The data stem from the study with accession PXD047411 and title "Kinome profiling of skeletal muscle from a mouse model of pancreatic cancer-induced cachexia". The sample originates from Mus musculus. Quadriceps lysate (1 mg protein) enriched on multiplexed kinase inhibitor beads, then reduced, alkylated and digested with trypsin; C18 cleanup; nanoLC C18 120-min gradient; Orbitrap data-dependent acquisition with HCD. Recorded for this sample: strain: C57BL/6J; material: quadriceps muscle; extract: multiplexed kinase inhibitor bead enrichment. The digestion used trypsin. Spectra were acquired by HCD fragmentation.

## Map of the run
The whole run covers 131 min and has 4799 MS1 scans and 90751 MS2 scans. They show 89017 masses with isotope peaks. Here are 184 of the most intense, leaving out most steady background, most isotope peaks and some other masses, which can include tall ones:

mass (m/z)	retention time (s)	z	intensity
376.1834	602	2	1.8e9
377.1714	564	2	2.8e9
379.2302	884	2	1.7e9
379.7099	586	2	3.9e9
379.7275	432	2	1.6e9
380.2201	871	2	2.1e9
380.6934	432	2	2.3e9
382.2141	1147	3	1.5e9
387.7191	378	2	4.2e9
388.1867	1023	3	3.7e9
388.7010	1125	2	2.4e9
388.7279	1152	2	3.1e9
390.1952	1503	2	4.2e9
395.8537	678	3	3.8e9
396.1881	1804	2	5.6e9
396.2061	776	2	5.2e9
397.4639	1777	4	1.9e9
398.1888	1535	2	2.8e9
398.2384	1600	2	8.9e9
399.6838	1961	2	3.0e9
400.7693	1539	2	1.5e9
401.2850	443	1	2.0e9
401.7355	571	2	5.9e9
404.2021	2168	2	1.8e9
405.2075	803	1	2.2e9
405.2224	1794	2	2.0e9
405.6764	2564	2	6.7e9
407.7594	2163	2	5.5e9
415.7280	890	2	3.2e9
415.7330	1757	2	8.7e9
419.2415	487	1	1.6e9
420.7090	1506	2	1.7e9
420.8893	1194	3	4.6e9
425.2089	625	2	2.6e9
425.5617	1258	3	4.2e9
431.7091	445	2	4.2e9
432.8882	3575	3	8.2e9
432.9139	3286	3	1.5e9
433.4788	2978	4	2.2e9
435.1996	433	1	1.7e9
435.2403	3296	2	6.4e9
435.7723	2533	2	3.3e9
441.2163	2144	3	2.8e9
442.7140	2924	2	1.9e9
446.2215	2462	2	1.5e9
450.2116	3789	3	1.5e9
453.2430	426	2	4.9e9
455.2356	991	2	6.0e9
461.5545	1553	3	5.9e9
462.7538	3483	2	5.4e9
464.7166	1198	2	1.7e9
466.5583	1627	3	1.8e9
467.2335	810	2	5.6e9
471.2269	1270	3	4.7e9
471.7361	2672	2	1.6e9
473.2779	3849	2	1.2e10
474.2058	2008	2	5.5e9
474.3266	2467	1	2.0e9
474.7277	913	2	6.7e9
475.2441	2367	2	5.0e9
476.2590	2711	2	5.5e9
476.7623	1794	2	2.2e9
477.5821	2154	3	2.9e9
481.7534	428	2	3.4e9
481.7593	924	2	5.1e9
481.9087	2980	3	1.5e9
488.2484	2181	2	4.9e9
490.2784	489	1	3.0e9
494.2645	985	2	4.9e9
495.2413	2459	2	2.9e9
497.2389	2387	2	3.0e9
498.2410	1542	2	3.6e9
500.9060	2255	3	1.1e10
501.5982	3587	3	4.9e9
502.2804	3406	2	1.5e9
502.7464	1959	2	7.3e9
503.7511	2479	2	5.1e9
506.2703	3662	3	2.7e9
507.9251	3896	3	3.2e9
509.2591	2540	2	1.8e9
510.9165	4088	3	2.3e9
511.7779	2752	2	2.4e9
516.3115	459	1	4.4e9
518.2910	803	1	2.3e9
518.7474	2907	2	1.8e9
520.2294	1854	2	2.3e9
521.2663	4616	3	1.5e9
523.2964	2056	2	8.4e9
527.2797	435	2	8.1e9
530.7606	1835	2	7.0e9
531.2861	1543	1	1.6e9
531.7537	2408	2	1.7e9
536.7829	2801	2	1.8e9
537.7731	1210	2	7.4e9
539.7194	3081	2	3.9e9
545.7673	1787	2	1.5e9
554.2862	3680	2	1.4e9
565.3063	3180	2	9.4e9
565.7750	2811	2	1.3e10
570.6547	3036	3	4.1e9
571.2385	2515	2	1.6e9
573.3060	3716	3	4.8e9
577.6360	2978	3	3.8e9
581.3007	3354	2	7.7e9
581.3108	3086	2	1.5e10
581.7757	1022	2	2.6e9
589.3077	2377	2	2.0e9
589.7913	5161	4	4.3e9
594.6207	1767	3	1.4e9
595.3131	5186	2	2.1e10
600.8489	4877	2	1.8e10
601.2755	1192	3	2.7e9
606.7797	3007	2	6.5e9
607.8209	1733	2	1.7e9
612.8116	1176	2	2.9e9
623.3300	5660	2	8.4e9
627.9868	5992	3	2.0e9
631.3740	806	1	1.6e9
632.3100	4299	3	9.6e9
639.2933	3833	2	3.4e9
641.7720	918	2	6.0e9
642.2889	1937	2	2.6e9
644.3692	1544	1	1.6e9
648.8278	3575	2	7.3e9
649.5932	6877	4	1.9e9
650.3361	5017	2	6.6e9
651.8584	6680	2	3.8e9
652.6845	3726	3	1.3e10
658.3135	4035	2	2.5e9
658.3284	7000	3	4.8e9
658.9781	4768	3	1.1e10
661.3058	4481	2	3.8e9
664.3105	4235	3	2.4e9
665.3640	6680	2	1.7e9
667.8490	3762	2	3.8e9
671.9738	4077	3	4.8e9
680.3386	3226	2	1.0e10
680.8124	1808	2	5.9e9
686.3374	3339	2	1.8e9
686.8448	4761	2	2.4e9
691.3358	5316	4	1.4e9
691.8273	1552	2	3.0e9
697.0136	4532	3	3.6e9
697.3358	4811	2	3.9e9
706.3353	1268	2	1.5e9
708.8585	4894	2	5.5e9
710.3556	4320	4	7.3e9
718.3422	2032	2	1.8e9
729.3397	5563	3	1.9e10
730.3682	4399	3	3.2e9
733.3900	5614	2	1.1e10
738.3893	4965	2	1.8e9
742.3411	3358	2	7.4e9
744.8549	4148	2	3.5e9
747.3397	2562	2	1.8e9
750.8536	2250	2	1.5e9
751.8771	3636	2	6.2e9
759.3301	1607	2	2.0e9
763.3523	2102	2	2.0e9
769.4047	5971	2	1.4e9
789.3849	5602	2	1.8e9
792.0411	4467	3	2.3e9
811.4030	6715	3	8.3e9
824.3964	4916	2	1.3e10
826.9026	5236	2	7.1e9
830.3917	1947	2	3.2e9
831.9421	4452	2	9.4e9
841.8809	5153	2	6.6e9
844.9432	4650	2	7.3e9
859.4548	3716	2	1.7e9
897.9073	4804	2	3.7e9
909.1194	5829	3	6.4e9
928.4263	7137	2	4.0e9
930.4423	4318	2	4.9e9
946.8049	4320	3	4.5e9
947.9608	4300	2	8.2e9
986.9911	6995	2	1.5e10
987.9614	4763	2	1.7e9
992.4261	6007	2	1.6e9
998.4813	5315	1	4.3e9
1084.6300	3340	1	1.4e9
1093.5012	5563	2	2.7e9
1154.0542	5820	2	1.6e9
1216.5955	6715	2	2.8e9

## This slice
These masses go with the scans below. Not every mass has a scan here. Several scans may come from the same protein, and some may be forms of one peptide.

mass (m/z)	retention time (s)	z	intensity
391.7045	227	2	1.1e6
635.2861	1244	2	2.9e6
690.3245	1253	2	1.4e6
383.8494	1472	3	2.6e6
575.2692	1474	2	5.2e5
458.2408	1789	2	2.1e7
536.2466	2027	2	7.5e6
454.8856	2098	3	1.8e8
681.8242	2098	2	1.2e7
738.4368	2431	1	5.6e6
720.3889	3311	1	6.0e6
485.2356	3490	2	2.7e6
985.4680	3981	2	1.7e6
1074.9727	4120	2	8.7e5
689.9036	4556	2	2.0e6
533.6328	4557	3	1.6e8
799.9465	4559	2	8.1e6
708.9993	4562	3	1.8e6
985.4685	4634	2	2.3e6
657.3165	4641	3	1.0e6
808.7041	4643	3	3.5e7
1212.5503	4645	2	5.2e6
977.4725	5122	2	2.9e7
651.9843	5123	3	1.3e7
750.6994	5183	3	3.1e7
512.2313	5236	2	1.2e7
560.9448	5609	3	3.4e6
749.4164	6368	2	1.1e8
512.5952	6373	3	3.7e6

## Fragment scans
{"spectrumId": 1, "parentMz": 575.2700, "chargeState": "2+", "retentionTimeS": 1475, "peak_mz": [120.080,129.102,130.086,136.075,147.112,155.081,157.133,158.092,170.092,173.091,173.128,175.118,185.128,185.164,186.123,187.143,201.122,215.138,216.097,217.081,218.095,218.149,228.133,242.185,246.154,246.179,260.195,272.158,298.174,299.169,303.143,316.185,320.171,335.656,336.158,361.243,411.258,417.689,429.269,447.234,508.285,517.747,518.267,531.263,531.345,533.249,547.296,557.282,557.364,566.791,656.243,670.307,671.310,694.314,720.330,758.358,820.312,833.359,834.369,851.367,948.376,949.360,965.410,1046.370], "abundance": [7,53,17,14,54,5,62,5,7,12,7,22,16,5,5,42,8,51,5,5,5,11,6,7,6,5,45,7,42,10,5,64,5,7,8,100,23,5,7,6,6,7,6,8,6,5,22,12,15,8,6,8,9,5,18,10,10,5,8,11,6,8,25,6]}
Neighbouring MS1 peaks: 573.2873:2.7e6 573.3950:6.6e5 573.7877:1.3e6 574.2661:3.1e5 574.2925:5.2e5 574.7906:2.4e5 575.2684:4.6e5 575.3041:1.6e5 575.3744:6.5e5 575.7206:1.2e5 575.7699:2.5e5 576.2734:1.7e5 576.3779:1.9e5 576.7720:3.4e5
Proposed peptide: AINMSDAHYK - 0.99
Source protein: Nebulin (Neb, A0A571BF58)
Peaks accounted for:
  129.102 y1-H2O
  130.086 y1-NH3
  136.075 imm Y
  147.112 y1
  157.133 a2
  185.128 b2
  299.169 b3
  447.234 y3
  518.267 y4
  720.330 y6
  833.359 y7-H2O
  851.367 y7
  948.376 y8-NH3
  965.410 y8

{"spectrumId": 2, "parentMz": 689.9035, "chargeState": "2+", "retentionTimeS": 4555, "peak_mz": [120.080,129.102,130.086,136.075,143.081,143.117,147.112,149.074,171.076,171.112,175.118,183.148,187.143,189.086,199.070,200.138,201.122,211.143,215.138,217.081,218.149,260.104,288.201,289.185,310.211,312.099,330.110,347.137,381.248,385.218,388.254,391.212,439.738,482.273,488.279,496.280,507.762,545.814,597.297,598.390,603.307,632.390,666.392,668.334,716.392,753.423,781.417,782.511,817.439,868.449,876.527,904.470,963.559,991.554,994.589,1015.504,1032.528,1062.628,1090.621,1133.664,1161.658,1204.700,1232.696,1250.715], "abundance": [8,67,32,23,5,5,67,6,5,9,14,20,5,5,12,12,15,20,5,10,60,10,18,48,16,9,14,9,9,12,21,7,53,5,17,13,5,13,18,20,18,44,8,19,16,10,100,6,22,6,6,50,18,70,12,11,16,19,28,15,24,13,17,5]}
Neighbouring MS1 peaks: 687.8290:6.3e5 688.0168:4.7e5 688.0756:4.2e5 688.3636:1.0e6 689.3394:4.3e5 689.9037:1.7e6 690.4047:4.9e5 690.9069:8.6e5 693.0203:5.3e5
Proposed peptide: DLRPDAIPIVAAK - 0.99
Source protein: Nebulin (Neb, A0A571BF58)
Peaks accounted for:
  129.102 y1-H2O
  130.086 y1-NH3
  143.081 int AA
  143.117 int VA-CO
  147.112 y1
  171.112 int VA
  183.148 int IP-CO
  200.138 y2-H2O
  201.122 a2
  211.143 int IP
  218.149 y2
  289.185 y3
  310.211 int PIV
  381.248 int PIVA
  385.218 b3
  388.254 y4
  391.212 b7^2
  439.738 b8^2
  482.273 b4
  496.280 b9^2
  545.814 b10^2
  597.297 b5
  598.390 y6
  632.390 y12^2
  668.334 b6
  753.423 a7
  781.417 b7
  782.511 y8
  963.559 a9
  991.554 b9
  994.589 y10
  1062.628 a10
  1090.621 b10
  1133.664 y11-NH3
  1161.658 b11
  1204.700 a12
  1232.696 b12

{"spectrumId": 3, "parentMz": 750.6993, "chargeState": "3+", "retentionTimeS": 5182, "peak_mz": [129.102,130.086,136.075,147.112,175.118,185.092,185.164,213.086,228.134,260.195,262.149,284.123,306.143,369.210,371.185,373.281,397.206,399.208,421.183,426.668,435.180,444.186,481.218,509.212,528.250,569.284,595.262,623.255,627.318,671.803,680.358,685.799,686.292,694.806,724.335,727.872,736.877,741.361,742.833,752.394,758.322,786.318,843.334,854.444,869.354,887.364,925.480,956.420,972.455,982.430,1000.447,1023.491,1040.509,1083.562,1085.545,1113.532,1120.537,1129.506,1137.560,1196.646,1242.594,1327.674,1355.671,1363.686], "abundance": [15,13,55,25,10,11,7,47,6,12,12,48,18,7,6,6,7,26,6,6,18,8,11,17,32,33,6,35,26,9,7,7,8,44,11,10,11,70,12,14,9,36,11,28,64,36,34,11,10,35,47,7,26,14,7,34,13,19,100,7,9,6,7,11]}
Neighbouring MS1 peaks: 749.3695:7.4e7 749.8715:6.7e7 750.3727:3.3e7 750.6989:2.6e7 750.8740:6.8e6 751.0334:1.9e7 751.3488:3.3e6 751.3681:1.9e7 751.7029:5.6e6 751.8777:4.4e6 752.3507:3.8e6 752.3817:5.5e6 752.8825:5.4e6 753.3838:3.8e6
Proposed peptide: (pyro)-QPYHNYTLLPDALNVEHSR - 0.99
Source protein: Nebulin (Neb, A0A571BF58)
Peaks accounted for:
  136.075 imm Y
  175.118 y1
  185.092 int PD-CO
  213.086 int PD
  228.134 int LN
  262.149 y2
  284.123 int PDA
  371.185 y6^2
  397.206 int LPDA
  399.208 y3
  435.180 b7-H2O^2
  444.186 b7^2
  481.218 a4
  509.212 b4
  528.250 y4
  569.284 y10^2
  595.262 a5
  623.255 b5
  627.318 y5
  724.335 y6-NH3
  741.361 y6
  758.322 a6
  786.318 b6
  854.444 y7
  869.354 b7-H2O
  887.364 b7
  925.480 y8
  972.455 a8
  982.430 b8-H2O
  1000.447 b8
  1040.509 y9
  1113.532 b9
  1120.537 y10-NH3
  1137.560 y10

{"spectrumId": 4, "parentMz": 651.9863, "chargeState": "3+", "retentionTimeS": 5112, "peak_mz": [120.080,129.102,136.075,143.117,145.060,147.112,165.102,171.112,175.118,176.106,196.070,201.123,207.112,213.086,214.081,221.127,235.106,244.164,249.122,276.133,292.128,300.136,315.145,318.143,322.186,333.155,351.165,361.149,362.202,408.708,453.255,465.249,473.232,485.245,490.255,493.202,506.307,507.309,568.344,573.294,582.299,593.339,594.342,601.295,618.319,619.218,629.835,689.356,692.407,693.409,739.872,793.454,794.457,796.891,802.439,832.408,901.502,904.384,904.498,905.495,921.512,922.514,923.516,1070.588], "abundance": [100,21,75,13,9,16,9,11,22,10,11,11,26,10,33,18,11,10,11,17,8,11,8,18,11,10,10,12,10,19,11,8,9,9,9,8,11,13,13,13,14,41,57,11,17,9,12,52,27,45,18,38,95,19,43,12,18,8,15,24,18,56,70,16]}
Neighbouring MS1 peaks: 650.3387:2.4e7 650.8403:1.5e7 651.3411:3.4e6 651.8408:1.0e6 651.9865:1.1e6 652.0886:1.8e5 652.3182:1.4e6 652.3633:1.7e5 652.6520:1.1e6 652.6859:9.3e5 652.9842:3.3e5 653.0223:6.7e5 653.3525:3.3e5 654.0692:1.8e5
Proposed peptide: FTSVPDSMGMVLAQQNTK - 0.90
Source protein: Nebulin (Neb, A0A571BF58)
Peaks accounted for:
  120.080 imm F
  129.102 y1-H2O
  147.112 y1
  221.127 a2
  249.122 b2
  318.143 b3-H2O
  362.202 y3
  473.232 y4-NH3
  490.255 y4
  601.295 y5-NH3
  618.319 y5
  619.218 int PDSMGM
  689.356 y6
  802.439 y7
  901.502 y8
  904.384 b9-H2O

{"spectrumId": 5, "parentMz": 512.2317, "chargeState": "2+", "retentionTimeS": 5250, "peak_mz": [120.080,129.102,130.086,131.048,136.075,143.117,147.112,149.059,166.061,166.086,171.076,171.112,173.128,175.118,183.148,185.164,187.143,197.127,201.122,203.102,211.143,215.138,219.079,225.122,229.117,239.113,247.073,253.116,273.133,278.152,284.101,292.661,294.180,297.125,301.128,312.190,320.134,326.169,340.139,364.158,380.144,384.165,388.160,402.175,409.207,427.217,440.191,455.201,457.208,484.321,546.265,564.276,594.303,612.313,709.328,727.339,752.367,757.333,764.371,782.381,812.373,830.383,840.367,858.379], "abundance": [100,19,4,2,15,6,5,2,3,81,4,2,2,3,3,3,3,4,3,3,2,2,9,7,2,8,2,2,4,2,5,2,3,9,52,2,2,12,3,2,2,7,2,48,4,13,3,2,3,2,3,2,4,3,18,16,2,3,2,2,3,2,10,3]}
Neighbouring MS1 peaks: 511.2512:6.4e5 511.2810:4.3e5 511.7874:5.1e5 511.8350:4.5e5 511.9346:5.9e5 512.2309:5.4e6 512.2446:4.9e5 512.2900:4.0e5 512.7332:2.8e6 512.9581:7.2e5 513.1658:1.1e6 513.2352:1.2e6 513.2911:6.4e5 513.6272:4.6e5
Proposed peptide: YHTPLDMF - 0.95
Source protein: Nebulin (Neb, A0A571BF58)
Peaks accounted for:
  120.080 imm F
  136.075 imm Y
  166.086 y1
  183.148 int PL-CO
  201.122 int LD-CO
  211.143 int PL
  219.079 int DM-CO
  229.117 int LD
  239.113 int HT
  247.073 int DM
  273.133 a2
  294.180 int TPL-H2O
  297.125 y2
  301.128 b2
  312.190 int TPL
  326.169 int PLD
  384.165 b3-H2O
  402.175 b3
  427.217 int TPLD
  457.208 int PLDM
  594.303 b5-H2O
  612.313 b5
  709.328 b6-H2O
  727.339 b6
  830.383 a7
  840.367 b7-H2O
  858.379 b7

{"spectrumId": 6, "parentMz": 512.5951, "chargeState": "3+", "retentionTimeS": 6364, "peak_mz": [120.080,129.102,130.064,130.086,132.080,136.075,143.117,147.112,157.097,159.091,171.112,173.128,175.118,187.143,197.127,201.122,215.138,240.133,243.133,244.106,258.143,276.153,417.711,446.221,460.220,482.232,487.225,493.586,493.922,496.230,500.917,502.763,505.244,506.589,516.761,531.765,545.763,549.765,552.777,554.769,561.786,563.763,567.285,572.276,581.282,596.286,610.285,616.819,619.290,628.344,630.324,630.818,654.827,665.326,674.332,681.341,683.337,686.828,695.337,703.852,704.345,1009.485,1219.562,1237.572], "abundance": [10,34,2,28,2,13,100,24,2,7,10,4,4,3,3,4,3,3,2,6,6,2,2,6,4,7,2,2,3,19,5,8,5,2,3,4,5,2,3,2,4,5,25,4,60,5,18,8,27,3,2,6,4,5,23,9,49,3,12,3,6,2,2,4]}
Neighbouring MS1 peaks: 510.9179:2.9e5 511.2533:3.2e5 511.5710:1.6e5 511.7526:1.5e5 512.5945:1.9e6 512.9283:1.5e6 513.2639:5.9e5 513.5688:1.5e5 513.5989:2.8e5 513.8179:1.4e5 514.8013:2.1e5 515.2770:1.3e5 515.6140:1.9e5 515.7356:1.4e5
Proposed peptide: GIGWIPIGSLEVEK with a calcium ion in place of two protons (+37.947 Da) (unlocalised) - 0.40
Source protein: Nebulin (Neb, A0A571BF58), if the peptide is right
Peaks accounted for:
  129.102 y1-H2O
  130.086 y1-NH3
  143.117 a2
  147.112 y1
  159.091 imm W
  171.112 b2
  173.128 int SL-CO
  201.122 int SL
  244.106 int GW
  258.143 y2-H2O
  276.153 y2
  493.586 y13^3
  493.922 y13^3 13C
  505.244 y9^2
  506.589 precursor-H2O^3
  552.777 y10-H2O^2
  561.786 y10^2
  654.827 y11^2
  674.332 y12-H2O^2
  683.337 y12^2
  1009.485 y9

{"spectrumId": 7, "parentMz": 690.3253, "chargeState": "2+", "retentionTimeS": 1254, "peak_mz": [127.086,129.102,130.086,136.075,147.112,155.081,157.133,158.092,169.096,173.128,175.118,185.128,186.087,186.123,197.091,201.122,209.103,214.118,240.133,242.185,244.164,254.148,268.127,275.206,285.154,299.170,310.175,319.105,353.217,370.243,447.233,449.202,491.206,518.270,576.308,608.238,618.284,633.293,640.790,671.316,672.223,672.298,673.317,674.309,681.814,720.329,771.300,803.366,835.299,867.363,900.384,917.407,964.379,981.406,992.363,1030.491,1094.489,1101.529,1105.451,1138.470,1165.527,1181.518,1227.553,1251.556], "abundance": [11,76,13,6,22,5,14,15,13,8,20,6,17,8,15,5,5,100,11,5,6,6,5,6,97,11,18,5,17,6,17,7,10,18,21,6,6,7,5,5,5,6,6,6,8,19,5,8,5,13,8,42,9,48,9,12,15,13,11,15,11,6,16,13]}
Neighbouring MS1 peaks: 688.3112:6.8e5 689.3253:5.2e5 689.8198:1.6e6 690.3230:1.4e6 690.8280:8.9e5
Proposed peptide: VNAINM(ox)SDAHYK selected as M+1 - 0.99
Source protein: Nebulin (Neb, A0A571BF58)
Peaks accounted for:
  129.102 y1-H2O
  130.086 y1-NH3
  136.075 imm Y
  147.112 y1
  157.133 int AI-CO
  158.092 int NA-CO
  185.128 int AI
  186.087 int NA
  186.123 a2
  197.091 b2-NH3
  209.103 int AH
  214.118 b2
  268.127 b3-NH3
  285.154 b3
  299.170 int NAI
  310.175 y2
  447.233 y3
  491.206 y8^2
  518.270 y4
  633.293 y5
  720.329 y6
  803.366 y7-CH4SO
  867.363 y7
  917.407 y8-CH4SO
  964.379 y8-NH3
  981.406 y8
  1030.491 y9-CH4SO
  1094.489 y9
  1101.529 y10-CH4SO
  1165.527 y10

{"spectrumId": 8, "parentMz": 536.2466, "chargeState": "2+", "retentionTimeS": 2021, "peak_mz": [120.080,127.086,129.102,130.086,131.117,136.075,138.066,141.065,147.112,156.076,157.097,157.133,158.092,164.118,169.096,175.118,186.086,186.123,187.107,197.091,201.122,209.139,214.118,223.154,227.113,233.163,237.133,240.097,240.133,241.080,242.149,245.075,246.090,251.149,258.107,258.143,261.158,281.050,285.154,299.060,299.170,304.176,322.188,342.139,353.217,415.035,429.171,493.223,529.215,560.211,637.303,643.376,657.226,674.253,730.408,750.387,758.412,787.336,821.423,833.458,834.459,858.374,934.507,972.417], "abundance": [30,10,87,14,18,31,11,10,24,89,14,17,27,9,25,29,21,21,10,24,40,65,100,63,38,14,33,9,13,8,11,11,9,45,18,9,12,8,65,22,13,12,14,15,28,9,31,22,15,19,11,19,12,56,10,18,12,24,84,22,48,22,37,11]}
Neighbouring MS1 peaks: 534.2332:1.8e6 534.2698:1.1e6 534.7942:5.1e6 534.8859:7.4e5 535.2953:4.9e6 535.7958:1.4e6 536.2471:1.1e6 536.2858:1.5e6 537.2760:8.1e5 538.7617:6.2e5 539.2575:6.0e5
Proposed peptide: VNAINMSDAH - 0.99
Source protein: Nebulin (Neb, A0A571BF58)
Peaks accounted for:
  138.066 y1-H2O
  156.076 y1
  186.123 a2
  197.091 b2-NH3
  214.118 b2
  227.113 y2
  285.154 b3
  299.170 int NAI
  342.139 y3
  429.171 y4
  560.211 y5
  657.226 y6-NH3
  674.253 y6
  787.336 y7
  858.374 y8
  972.417 y9

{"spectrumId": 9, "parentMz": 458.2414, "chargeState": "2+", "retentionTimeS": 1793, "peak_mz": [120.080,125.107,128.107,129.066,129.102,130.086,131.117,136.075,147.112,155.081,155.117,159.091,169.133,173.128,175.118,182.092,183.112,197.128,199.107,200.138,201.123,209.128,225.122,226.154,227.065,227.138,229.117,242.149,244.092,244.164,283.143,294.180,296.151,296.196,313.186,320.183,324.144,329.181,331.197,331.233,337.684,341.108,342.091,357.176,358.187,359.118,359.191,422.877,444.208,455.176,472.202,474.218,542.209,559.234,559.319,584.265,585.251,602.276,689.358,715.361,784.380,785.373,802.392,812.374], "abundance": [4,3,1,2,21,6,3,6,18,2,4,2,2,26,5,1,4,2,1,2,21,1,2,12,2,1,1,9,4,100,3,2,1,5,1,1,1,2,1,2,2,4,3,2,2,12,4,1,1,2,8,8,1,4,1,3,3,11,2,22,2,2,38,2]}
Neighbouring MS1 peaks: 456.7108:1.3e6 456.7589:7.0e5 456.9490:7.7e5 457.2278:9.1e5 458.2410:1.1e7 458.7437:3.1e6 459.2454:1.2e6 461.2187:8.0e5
Proposed peptide: LSLQDDPK - 0.99
Source protein: Nebulin (Neb, A0A571BF58)
Peaks accounted for:
  129.102 y1-H2O
  130.086 y1-NH3
  147.112 y1
  173.128 a2
  183.112 b2-H2O
  201.123 b2
  226.154 y2-H2O
  227.138 y2-NH3
  242.149 int LQ
  244.092 int QD
  244.164 y2
  296.196 b3-H2O
  329.181 int SLQ
  357.176 int LQD
  358.187 y6^2
  359.118 int QDD
  359.191 y3
  444.208 int SLQD
  472.202 int LQDD
  474.218 y4
  584.265 y5-H2O
  585.251 y5-NH3
  602.276 y5
  715.361 y6
  784.380 y7-H2O
  802.392 y7

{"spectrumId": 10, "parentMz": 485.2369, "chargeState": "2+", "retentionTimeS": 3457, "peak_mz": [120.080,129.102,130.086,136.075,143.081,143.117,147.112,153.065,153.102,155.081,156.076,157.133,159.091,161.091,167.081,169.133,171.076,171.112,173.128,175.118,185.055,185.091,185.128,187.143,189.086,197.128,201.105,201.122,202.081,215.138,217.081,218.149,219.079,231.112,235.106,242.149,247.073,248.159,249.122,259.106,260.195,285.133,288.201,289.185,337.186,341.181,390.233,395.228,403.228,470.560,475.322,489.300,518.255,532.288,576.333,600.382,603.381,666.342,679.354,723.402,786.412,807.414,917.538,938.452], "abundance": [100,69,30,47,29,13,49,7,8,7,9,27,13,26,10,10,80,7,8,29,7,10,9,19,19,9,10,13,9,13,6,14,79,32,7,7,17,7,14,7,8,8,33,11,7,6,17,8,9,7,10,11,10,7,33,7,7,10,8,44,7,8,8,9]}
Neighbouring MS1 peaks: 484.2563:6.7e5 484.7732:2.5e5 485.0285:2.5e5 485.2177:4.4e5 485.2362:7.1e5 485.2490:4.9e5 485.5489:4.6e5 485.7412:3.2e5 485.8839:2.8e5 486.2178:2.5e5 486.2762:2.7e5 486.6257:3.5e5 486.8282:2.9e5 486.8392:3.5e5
Proposed peptide: DMFSVTAAK - 0.99
Source protein: Nebulin (Neb, A0A571BF58)
Peaks accounted for:
  120.080 imm F
  129.102 y1-H2O
  130.086 y1-NH3
  147.112 y1
  201.122 y2-NH3
  218.149 y2
  219.079 a2
  247.073 b2
  289.185 y3
  390.233 y4
  489.300 y5
  576.333 y6
  723.402 y7

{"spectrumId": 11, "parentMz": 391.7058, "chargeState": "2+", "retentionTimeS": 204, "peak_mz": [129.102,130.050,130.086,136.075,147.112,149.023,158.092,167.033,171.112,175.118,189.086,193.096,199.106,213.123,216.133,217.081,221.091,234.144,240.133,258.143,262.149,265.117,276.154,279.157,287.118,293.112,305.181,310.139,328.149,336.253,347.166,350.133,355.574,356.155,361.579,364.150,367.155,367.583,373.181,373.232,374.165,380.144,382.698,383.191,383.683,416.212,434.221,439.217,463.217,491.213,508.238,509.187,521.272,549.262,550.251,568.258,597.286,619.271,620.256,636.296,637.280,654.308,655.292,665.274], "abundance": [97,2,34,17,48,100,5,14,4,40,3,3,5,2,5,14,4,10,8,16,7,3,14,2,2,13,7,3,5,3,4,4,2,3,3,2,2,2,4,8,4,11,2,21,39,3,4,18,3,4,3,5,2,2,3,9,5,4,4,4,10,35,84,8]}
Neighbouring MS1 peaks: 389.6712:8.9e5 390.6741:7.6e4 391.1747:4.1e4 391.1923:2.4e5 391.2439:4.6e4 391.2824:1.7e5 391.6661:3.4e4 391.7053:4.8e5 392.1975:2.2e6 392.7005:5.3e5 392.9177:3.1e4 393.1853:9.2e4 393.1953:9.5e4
Proposed peptide: KGYEASK - 0.99
Source protein: Nebulin (Neb, A0A571BF58)
Peaks accounted for:
  129.102 y1-H2O
  130.086 y1-NH3
  136.075 imm Y
  147.112 y1
  216.133 y2-H2O
  234.144 y2
  305.181 y3
  310.139 b6-NH3^2
  350.133 int GYE
  364.150 int YEA
  382.698 precursor-H2O^2
  383.191 precursor-NH3^2
  416.212 y4-H2O
  434.221 y4
  521.272 a5
  549.262 b5
  597.286 y5
  619.271 b6-NH3
  636.296 b6
  637.280 y6-NH3
  654.308 y6

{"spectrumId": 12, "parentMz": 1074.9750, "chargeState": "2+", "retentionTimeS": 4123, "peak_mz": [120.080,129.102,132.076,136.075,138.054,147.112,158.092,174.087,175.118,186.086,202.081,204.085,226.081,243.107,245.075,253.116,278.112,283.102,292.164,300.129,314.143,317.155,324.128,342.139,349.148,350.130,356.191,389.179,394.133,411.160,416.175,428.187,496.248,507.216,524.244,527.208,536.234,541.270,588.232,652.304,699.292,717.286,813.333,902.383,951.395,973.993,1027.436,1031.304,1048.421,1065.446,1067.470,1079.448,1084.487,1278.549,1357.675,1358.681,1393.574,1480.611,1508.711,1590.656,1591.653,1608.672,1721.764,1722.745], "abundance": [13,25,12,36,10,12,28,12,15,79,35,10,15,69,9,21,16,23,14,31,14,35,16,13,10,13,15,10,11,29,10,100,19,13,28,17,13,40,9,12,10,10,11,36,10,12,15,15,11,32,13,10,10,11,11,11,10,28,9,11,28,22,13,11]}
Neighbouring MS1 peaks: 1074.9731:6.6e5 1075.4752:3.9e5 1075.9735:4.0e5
Proposed peptide: NANQIQSDNVYKDEYNSF - 0.99
Source protein: Nebulin (Neb, A0A571BF58)
Peaks accounted for:
  120.080 imm F
  136.075 imm Y
  158.092 a2
  174.087 int NS-CO
  186.086 b2
  202.081 int NS
  243.107 int NQ
  245.075 int DE
  253.116 y2
  278.112 int YN
  283.102 b3-NH3
  292.164 int YK
  300.129 b3
  314.143 int ANQ
  349.148 y3-H2O
  350.130 y3-NH3
  356.191 int NQI
  411.160 b4-NH3
  416.175 int SDNV
  428.187 b4
  524.244 b5-NH3
  536.234 int YKDE
  541.270 b5
  652.304 b6-NH3
  902.383 y7
  1048.421 y8-NH3
  1065.446 y8
  1067.470 b10-NH3
  1084.487 b10
  1278.549 y10
  1393.574 y11
  1480.611 y12
  1590.656 y13-H2O
  1591.653 y13-NH3
  1608.672 y13
  1721.764 y14

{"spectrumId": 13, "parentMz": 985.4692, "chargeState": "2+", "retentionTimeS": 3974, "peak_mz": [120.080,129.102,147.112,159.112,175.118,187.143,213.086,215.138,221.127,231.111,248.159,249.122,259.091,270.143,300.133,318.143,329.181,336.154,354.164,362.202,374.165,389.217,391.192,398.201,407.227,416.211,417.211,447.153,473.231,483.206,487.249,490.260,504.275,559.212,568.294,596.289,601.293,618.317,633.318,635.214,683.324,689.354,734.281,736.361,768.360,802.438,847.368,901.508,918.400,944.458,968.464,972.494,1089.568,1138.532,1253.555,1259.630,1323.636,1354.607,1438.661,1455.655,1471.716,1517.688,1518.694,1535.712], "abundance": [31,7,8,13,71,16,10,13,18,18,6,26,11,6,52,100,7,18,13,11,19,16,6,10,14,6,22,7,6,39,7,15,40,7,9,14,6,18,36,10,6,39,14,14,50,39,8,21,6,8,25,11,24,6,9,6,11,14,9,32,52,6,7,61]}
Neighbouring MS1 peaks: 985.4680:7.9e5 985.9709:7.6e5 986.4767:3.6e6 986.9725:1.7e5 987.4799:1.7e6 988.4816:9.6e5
Compared with scan 4, the neutral mass is about 15.99 Da heavier. Recurring here: that scan's b2, y1, y3, y4, y5, y6, y7 and y8.
Proposed peptide: FTSVPDSM(ox)GMVLAQQNTK - 0.98
Source protein: Nebulin (Neb, A0A571BF58)
Peaks accounted for:
  120.080 imm F
  129.102 y1-H2O
  147.112 y1
  213.086 int PD
  221.127 a2
  231.111 b2-H2O
  248.159 y2
  249.122 b2
  318.143 b3-H2O
  336.154 b3
  362.202 y3
  417.211 b4-H2O
  447.153 int PDSM(ox)
  473.231 y4-NH3
  490.260 y4
  601.293 y5-NH3
  618.317 y5
  635.214 int PDSM(ox)GM
  689.354 y6
  736.361 y14-CH4SO^2
  768.360 y14^2
  802.438 y7
  901.508 y8
  1089.568 y10
  1259.630 y12-CH4SO
  1323.636 y12
  1438.661 y13
  1471.716 y14-CH4SO
  1518.694 y14-NH3
  1535.712 y14

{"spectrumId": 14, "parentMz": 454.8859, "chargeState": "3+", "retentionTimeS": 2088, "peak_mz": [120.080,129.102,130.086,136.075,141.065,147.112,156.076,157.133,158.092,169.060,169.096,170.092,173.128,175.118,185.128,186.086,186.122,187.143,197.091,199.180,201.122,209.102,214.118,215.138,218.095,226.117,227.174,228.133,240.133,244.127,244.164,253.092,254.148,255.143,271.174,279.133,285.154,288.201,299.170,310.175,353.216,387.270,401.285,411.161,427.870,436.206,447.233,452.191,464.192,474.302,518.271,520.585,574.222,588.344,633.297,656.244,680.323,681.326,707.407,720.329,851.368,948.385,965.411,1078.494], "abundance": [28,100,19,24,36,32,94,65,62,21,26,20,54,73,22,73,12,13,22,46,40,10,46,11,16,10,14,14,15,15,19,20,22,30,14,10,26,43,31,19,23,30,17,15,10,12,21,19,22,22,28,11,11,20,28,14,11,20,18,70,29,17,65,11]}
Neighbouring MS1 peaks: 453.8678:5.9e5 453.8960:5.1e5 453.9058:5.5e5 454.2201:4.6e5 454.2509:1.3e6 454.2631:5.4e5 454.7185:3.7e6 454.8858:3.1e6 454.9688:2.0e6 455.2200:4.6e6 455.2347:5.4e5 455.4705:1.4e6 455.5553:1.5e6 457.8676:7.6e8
Relative to scan 1, the neutral mass is about 213.11 Da heavier. Recurring here: scan 1's y1, y3, y4, y6, y7 and y8.
Proposed peptide: VNAINMSDAHYK - 0.99
Source protein: Nebulin (Neb, A0A571BF58)
Peaks accounted for:
  129.102 y1-H2O
  130.086 y1-NH3
  136.075 imm Y
  147.112 y1
  186.122 a2
  197.091 b2-NH3
  214.118 b2
  285.154 b3
  299.170 int NAI
  310.175 y2
  411.161 int SDAH
  447.233 y3
  518.271 y4
  633.297 y5
  720.329 y6
  851.368 y7
  948.385 y8-NH3
  965.411 y8
  1078.494 y9

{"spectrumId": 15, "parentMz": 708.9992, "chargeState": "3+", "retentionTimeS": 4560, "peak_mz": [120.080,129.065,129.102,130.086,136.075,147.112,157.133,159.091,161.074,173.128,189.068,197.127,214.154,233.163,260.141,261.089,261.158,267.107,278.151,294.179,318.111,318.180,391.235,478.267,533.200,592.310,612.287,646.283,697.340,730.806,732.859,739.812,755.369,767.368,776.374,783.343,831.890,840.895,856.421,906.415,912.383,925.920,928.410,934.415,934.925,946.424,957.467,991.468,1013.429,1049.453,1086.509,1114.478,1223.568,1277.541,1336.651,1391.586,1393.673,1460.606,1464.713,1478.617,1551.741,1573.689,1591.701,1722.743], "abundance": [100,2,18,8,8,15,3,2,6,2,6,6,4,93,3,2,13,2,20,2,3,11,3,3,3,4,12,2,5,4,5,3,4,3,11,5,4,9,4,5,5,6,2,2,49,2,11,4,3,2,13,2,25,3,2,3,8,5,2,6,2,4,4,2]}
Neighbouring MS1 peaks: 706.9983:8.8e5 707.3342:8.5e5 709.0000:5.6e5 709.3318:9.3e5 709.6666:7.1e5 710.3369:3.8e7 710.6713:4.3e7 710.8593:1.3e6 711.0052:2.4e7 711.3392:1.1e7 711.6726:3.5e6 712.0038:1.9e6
Proposed peptide: QIQSDNVYKDEYNSFFK - 0.70
Source protein: Nebulin (Neb, A0A571BF58), if the peptide is right
Peaks accounted for:
  120.080 imm F
  129.102 y1-H2O
  130.086 y1-NH3
  136.075 imm Y
  147.112 y1
  214.154 a2
  294.179 y2
  391.235 int VYK
  767.368 b7-H2O
  934.415 y7
  1049.453 y8

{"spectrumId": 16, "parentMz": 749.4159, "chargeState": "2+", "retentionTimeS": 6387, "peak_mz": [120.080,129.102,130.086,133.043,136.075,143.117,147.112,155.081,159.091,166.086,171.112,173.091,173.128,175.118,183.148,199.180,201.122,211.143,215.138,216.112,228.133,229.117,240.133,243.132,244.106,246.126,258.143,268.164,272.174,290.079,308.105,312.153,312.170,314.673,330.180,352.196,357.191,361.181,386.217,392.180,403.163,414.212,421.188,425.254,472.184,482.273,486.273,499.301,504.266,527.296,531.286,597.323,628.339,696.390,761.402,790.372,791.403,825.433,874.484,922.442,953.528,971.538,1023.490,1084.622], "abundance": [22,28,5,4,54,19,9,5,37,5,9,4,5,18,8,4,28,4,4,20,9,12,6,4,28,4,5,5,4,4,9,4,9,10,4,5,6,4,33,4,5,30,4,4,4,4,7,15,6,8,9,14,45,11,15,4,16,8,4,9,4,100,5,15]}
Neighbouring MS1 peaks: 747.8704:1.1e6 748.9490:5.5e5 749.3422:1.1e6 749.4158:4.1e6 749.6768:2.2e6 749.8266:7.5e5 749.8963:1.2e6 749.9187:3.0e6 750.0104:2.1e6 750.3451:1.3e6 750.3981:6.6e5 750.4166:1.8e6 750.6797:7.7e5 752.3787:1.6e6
Proposed peptide: GIGWIPIGSLEVEK - 0.99
Source protein: Nebulin (Neb, A0A571BF58)
Peaks accounted for:
  129.102 y1-H2O
  130.086 y1-NH3
  143.117 a2
  147.112 y1
  159.091 imm W
  171.112 b2
  228.133 b3
  258.143 y2-H2O
  268.164 int PIG
  357.191 int IGW
  386.217 a4
  414.212 b4
  486.273 y9^2
  499.301 a5
  504.266 y4
  527.296 b5
  597.323 int PIGSLE
  761.402 y7
  874.484 y8
  953.528 y9-H2O
  971.538 y9
  1084.622 y10

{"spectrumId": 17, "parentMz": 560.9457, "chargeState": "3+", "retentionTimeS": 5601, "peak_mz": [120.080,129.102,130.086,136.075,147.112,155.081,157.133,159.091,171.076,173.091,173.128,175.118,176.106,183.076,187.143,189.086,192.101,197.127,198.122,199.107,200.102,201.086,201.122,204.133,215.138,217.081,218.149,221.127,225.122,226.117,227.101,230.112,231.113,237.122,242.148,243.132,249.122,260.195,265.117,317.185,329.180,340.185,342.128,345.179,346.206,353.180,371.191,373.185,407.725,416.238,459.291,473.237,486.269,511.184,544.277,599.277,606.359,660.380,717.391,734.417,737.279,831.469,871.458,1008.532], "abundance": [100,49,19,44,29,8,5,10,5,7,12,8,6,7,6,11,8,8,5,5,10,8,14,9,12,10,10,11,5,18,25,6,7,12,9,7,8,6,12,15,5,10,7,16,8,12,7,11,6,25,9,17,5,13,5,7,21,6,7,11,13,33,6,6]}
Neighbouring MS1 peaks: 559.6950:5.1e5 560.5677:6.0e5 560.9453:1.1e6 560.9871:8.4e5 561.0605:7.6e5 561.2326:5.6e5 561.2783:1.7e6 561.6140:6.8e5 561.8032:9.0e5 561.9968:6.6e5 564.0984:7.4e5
Proposed peptide: YTMDPELPQFIQAK - 0.99
Source protein: Nebulin (Neb, A0A571BF58)
Peaks accounted for:
  120.080 imm F
  129.102 y1-H2O
  130.086 y1-NH3
  136.075 imm Y
  147.112 y1
  198.122 int PQ-CO
  199.107 int PE-CO
  200.102 int QA
  201.122 y2-NH3
  215.138 int EL-CO
  218.149 y2
  225.122 int EL-H2O
  226.117 int PQ
  227.101 int PE
  237.122 a2
  242.148 int IQ
  243.132 int EL
  265.117 b2
  329.180 y3-NH3
  340.185 int PEL
  342.128 int DPE
  346.206 y3
  373.185 int PQF
  407.725 y7-NH3^2
  416.238 y7^2
  459.291 y4
  486.269 int LPQF
  511.184 b4
  606.359 y5
  717.391 y6-NH3
  734.417 y6
  737.279 b6
  831.469 y7

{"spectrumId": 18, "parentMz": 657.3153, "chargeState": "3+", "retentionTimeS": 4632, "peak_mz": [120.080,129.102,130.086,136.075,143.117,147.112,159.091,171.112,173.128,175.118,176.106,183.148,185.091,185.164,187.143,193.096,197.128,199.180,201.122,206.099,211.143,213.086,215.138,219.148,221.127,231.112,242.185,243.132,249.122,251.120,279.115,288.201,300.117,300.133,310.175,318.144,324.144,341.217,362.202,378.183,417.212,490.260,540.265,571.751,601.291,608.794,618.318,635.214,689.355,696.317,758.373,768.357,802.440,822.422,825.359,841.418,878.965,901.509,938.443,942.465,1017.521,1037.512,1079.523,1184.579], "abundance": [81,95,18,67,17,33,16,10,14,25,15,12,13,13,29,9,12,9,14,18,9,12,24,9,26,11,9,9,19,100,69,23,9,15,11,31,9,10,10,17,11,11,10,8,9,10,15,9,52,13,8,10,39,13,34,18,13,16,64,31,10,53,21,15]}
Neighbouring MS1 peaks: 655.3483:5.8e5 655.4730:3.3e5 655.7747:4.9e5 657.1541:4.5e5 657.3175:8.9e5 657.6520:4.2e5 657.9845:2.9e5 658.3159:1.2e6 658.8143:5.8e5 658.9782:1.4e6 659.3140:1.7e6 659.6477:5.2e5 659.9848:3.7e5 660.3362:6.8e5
The same neutral mass as scan 13, at another charge, but 11 min later. A modification may sit on another residue here, which would move the fragments between the two sites. The peaks in common include that scan's y1, y3, y4, y5, y6, y7, y8 and y14^2.
Proposed peptide: FTSVPDSMGM(ox)VLAQQNTK - 0.55 / FTSVPDSM(ox)GMVLAQQNTK - 0.45
Source protein: Nebulin (Neb, A0A571BF58)
Peaks accounted for (first sequence):
  120.080 imm F
  129.102 y1-H2O
  130.086 y1-NH3
  147.112 y1
  221.127 a2
  231.112 b2-H2O
  249.122 b2
  300.117 int PDS
  318.144 b3-H2O
  362.202 y3
  417.212 b4-H2O
  490.260 y4
  601.291 y5-NH3
  618.318 y5
  635.214 int PDSMGM(ox)
  689.355 y6
  768.357 y14^2
  802.440 y7
  901.509 y8

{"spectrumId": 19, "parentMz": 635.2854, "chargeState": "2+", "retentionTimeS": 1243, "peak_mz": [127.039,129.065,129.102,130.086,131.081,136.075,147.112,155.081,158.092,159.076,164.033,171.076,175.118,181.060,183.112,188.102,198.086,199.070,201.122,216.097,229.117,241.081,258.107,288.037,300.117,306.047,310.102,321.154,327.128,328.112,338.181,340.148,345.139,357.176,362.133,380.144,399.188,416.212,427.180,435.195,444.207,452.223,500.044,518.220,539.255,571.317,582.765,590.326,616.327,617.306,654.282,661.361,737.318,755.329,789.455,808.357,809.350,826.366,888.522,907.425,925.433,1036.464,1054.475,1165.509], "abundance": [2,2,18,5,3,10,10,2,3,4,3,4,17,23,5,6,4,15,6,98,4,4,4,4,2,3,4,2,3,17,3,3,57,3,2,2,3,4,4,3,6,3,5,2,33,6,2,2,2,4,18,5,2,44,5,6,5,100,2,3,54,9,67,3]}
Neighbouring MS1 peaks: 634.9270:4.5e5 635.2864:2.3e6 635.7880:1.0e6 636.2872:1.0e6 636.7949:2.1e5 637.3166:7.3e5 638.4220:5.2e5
Proposed peptide: SQEVATN(deam)SNYR - 0.99
Source protein: Nebulin (Neb, A0A571BF58)
Peaks accounted for:
  136.075 imm Y
  158.092 y1-NH3
  175.118 y1
  188.102 a2
  198.086 b2-H2O
  199.070 b2-NH3
  201.122 int EV-CO
  216.097 b2
  229.117 int EV
  258.107 int QE
  321.154 y2-NH3
  327.128 b3-H2O
  328.112 b3-NH3
  338.181 y2
  345.139 b3
  357.176 int QEV
  416.212 a4
  427.180 b4-NH3
  435.195 y3-NH3
  444.207 b4
  452.223 y3
  539.255 y4
  582.765 y10-H2O^2
  654.282 y5
  737.318 y6-H2O
  755.329 y6
  808.357 y7-H2O
  826.366 y7
  907.425 y8-H2O
  925.433 y8
  1036.464 y9-H2O
  1054.475 y9
  1165.509 y10-NH3

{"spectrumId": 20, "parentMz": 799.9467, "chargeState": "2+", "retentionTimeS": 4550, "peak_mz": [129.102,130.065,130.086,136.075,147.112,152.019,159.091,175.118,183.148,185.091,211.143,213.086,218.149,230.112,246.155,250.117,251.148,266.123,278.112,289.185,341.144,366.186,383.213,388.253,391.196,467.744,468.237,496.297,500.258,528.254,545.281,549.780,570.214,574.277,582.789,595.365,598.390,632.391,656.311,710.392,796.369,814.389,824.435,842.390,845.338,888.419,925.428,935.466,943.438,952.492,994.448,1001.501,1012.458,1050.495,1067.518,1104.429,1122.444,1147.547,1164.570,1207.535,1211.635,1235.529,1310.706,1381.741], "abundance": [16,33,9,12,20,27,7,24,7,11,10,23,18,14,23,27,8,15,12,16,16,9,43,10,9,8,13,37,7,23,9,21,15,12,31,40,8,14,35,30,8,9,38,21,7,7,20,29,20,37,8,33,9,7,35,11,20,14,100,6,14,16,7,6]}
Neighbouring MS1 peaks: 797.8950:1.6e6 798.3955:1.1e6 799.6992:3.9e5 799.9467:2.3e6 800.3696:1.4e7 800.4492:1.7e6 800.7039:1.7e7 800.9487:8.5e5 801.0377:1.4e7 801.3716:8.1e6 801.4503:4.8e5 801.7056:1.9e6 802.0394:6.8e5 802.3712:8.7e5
Against scan 2, the neutral mass is about 220.09 Da heavier. Recurring here: scan 2's y1, y2, y3, y4, y6 and y12^2. Shifted by that mass, divided by the ion's charge: scan 2's b6 to 888.419 (b8 here), b7 to 1001.501 (b9 here), b8^2 to 549.780 (b10^2 here), b9 to 1211.635 (b11 here), b10 to 1310.706 (b12 here).
Proposed peptide: GYDLRPDAIPIVAAK - 0.99
Source protein: Nebulin (Neb, A0A571BF58)
Peaks accounted for:
  129.102 y1-H2O
  130.086 y1-NH3
  136.075 imm Y
  147.112 y1
  218.149 y2
  289.185 y3
  388.253 y4
  549.780 b10^2
  598.390 y6
  632.391 y12^2
  888.419 b8
  1001.501 b9
  1211.635 b11
  1310.706 b12
  1381.741 b13

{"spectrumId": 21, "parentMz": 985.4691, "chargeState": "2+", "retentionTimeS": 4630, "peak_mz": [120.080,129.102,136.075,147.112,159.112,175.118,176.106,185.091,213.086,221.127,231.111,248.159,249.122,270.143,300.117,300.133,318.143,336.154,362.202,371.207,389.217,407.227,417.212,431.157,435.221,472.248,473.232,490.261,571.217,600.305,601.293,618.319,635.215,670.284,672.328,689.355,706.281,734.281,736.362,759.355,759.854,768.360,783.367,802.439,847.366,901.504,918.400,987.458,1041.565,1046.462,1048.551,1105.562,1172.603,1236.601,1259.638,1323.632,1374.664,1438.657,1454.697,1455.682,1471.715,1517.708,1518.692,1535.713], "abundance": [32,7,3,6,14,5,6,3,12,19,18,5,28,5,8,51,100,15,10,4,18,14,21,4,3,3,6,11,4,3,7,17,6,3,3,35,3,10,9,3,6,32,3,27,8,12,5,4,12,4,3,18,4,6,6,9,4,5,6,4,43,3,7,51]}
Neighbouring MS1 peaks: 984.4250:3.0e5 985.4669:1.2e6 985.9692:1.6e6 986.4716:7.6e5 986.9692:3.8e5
Same precursor as scan 13, but 11 min later. A modification may sit on another residue here, which would move the fragments between the two sites. Recurring here: scan 13's y5, y6, y7, y8, y12, y13, y14 and y14^2.
Proposed peptide: FTSVPDSMGM(ox)VLAQQNTK - 0.99
Source protein: Nebulin (Neb, A0A571BF58)
Peaks accounted for:
  120.080 imm F
  129.102 y1-H2O
  147.112 y1
  185.091 int PD-CO
  213.086 int PD
  221.127 a2
  231.111 b2-H2O
  248.159 y2
  249.122 b2
  300.117 int PDS
  318.143 b3-H2O
  336.154 b3
  362.202 y3
  407.227 a4
  417.212 b4-H2O
  431.157 int PDSM
  435.221 b4
  472.248 y4-H2O
  473.232 y4-NH3
  490.261 y4
  600.305 y5-H2O
  601.293 y5-NH3
  618.319 y5
  635.215 int PDSMGM(ox)
  672.328 y6-NH3
  689.355 y6
  736.362 y14-CH4SO^2
  759.355 y14-H2O^2
  768.360 y14^2
  802.439 y7
  847.366 b8-H2O
  901.504 y8
  1041.565 y10-CH4SO
  1105.562 y10
  1172.603 y11-CH4SO
  1236.601 y11
  1259.638 y12-CH4SO
  1323.632 y12
  1374.664 y13-CH4SO
  1438.657 y13
  1471.715 y14-CH4SO
  1517.708 y14-H2O
  1518.692 y14-NH3
  1535.713 y14

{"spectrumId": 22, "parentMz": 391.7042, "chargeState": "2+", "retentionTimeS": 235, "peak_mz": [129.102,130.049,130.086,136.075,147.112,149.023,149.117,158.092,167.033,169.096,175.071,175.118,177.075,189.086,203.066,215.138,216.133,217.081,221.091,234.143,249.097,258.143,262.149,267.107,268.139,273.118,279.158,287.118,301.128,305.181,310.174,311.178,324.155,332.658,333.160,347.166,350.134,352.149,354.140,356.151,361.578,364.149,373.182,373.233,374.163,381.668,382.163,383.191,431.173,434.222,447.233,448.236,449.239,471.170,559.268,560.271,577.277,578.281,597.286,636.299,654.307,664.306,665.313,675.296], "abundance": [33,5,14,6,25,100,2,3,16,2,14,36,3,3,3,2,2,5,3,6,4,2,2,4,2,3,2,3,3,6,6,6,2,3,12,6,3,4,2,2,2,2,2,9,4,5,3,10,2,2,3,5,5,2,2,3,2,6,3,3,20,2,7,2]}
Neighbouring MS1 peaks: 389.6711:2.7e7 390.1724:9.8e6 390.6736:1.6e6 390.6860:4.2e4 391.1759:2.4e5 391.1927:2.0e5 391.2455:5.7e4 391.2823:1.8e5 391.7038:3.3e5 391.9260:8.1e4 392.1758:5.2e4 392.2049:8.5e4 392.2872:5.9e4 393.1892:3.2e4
Same precursor as scan 11. Shared peaks include scan 11's b6, y1, y2, y3, y4, y5 and y6.
Proposed peptide: KGYEASK - 0.99
Source protein: Nebulin (Neb, A0A571BF58)
Peaks accounted for:
  129.102 y1-H2O
  130.086 y1-NH3
  136.075 imm Y
  147.112 y1
  169.096 b2-NH3
  216.133 y2-H2O
  234.143 y2
  305.181 y3
  350.134 int GYE
  364.149 int YEA
  383.191 precursor-NH3^2
  434.222 y4
  597.286 y5
  636.299 b6
  654.307 y6

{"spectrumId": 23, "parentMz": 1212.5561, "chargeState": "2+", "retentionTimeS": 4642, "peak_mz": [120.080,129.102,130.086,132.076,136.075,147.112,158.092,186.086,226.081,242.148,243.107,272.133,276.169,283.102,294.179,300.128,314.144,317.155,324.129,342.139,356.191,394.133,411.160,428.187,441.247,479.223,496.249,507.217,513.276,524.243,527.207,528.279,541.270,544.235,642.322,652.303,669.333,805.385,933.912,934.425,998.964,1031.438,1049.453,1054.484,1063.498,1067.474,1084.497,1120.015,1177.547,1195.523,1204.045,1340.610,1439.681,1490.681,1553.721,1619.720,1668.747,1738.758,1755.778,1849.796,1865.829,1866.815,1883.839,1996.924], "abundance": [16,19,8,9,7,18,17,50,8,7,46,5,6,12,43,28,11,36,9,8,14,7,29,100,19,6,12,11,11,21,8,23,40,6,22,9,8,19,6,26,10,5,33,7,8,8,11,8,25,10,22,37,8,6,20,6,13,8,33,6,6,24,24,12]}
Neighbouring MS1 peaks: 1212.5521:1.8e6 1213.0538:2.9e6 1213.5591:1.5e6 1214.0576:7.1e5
Compared with scan 12, the neutral mass is about 275.16 Da heavier. The peaks in common include scan 12's b2, b3, b4, b5 and b10. Shifted by that mass: that scan's y2 to 528.279 (y4 here), y7 to 1177.547 (y9 here), y8 to 1340.610 (y10 here), y10 to 1553.721 (y12 here), y11 to 1668.747 (y13 here).
Proposed peptide: NANQIQSDNVYKDEYNSFFK - 0.99
Source protein: Nebulin (Neb, A0A571BF58)
Peaks accounted for:
  120.080 imm F
  129.102 y1-H2O
  130.086 y1-NH3
  136.075 imm Y
  147.112 y1
  158.092 a2
  186.086 b2
  242.148 int QI
  243.107 int NQ
  272.133 a3
  276.169 y2-H2O
  283.102 b3-NH3
  294.179 y2
  300.128 b3
  314.144 int ANQ
  356.191 int NQI
  411.160 b4-NH3
  428.187 b4
  441.247 y3
  513.276 a5
  524.243 b5-NH3
  528.279 y4
  541.270 b5
  642.322 y5
  652.303 b6-NH3
  669.333 b6
  805.385 y6
  933.912 y15-NH3^2
  934.425 y7
  998.964 y16^2
  1031.438 y8-H2O
  1049.453 y8
  1054.484 y17-NH3^2
  1067.474 b10-NH3
  1084.497 b10
  1120.015 y18^2
  1177.547 y9
  1204.045 precursor-NH3^2
  1340.610 y10
  1439.681 y11
  1490.681 b13
  1553.721 y12
  1619.720 b14
  1668.747 y13
  1738.758 y14-NH3
  1755.778 y14
  1865.829 y15-H2O
  1866.815 y15-NH3
  1883.839 y15
  1996.924 y16

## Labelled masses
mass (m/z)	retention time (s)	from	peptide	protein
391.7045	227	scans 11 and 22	KGYEASK	Neb
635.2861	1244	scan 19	SQEVATN(deam)SNYR	Neb
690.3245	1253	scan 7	VNAINM(ox)SDAHYK selected as M+1	Neb
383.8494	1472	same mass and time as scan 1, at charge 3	AINMSDAHYK	Neb
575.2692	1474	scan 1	AINMSDAHYK	Neb
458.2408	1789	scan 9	LSLQDDPK	Neb
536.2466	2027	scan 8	VNAINMSDAH	Neb
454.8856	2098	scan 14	VNAINMSDAHYK	Neb
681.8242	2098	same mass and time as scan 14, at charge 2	VNAINMSDAHYK	Neb
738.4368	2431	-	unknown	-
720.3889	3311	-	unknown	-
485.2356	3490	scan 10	DMFSVTAAK	Neb
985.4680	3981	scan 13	FTSVPDSM(ox)GMVLAQQNTK	Neb
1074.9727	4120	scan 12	NANQIQSDNVYKDEYNSF	Neb
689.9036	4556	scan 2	DLRPDAIPIVAAK	Neb
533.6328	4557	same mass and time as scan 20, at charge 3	GYDLRPDAIPIVAAK	Neb
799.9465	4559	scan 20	GYDLRPDAIPIVAAK	Neb
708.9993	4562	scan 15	QIQSDNVYKDEYNSFFK (uncertain)	Neb, if the peptide is right
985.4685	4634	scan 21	FTSVPDSMGM(ox)VLAQQNTK	Neb
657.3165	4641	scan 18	FTSVPDSMGM(ox)VLAQQNTK (site uncertain)	Neb
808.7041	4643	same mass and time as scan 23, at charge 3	NANQIQSDNVYKDEYNSFFK	Neb
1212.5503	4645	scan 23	NANQIQSDNVYKDEYNSFFK	Neb
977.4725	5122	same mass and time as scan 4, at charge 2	FTSVPDSMGMVLAQQNTK	Neb
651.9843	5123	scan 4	FTSVPDSMGMVLAQQNTK	Neb
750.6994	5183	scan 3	(pyro)-QPYHNYTLLPDALNVEHSR	Neb
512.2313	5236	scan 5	YHTPLDMF	Neb
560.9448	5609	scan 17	YTMDPELPQFIQAK	Neb
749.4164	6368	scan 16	GIGWIPIGSLEVEK	Neb
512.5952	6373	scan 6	GIGWIPIGSLEVEK with a calcium ion in place of two protons (+37.947 Da) (unlocalised) (only a guess)	Neb, if the peptide is right

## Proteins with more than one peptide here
- Scans 1, 2, 3, 4, 5, 7, 8, 9, 10, 11, 12, 13, 14, 16, 17, 18, 19, 20, 21, 22 and 23: 16 peptides of Nebulin (Neb, A0A571BF58). These scans cover residues 1421-1454, 1476-1493, 1511-1536, 1546-1560, 1586-1593, 1611-1617, 1620-1633 and 1635-1664 of its 7523 residues. Scans 6 and 15 may belong here too.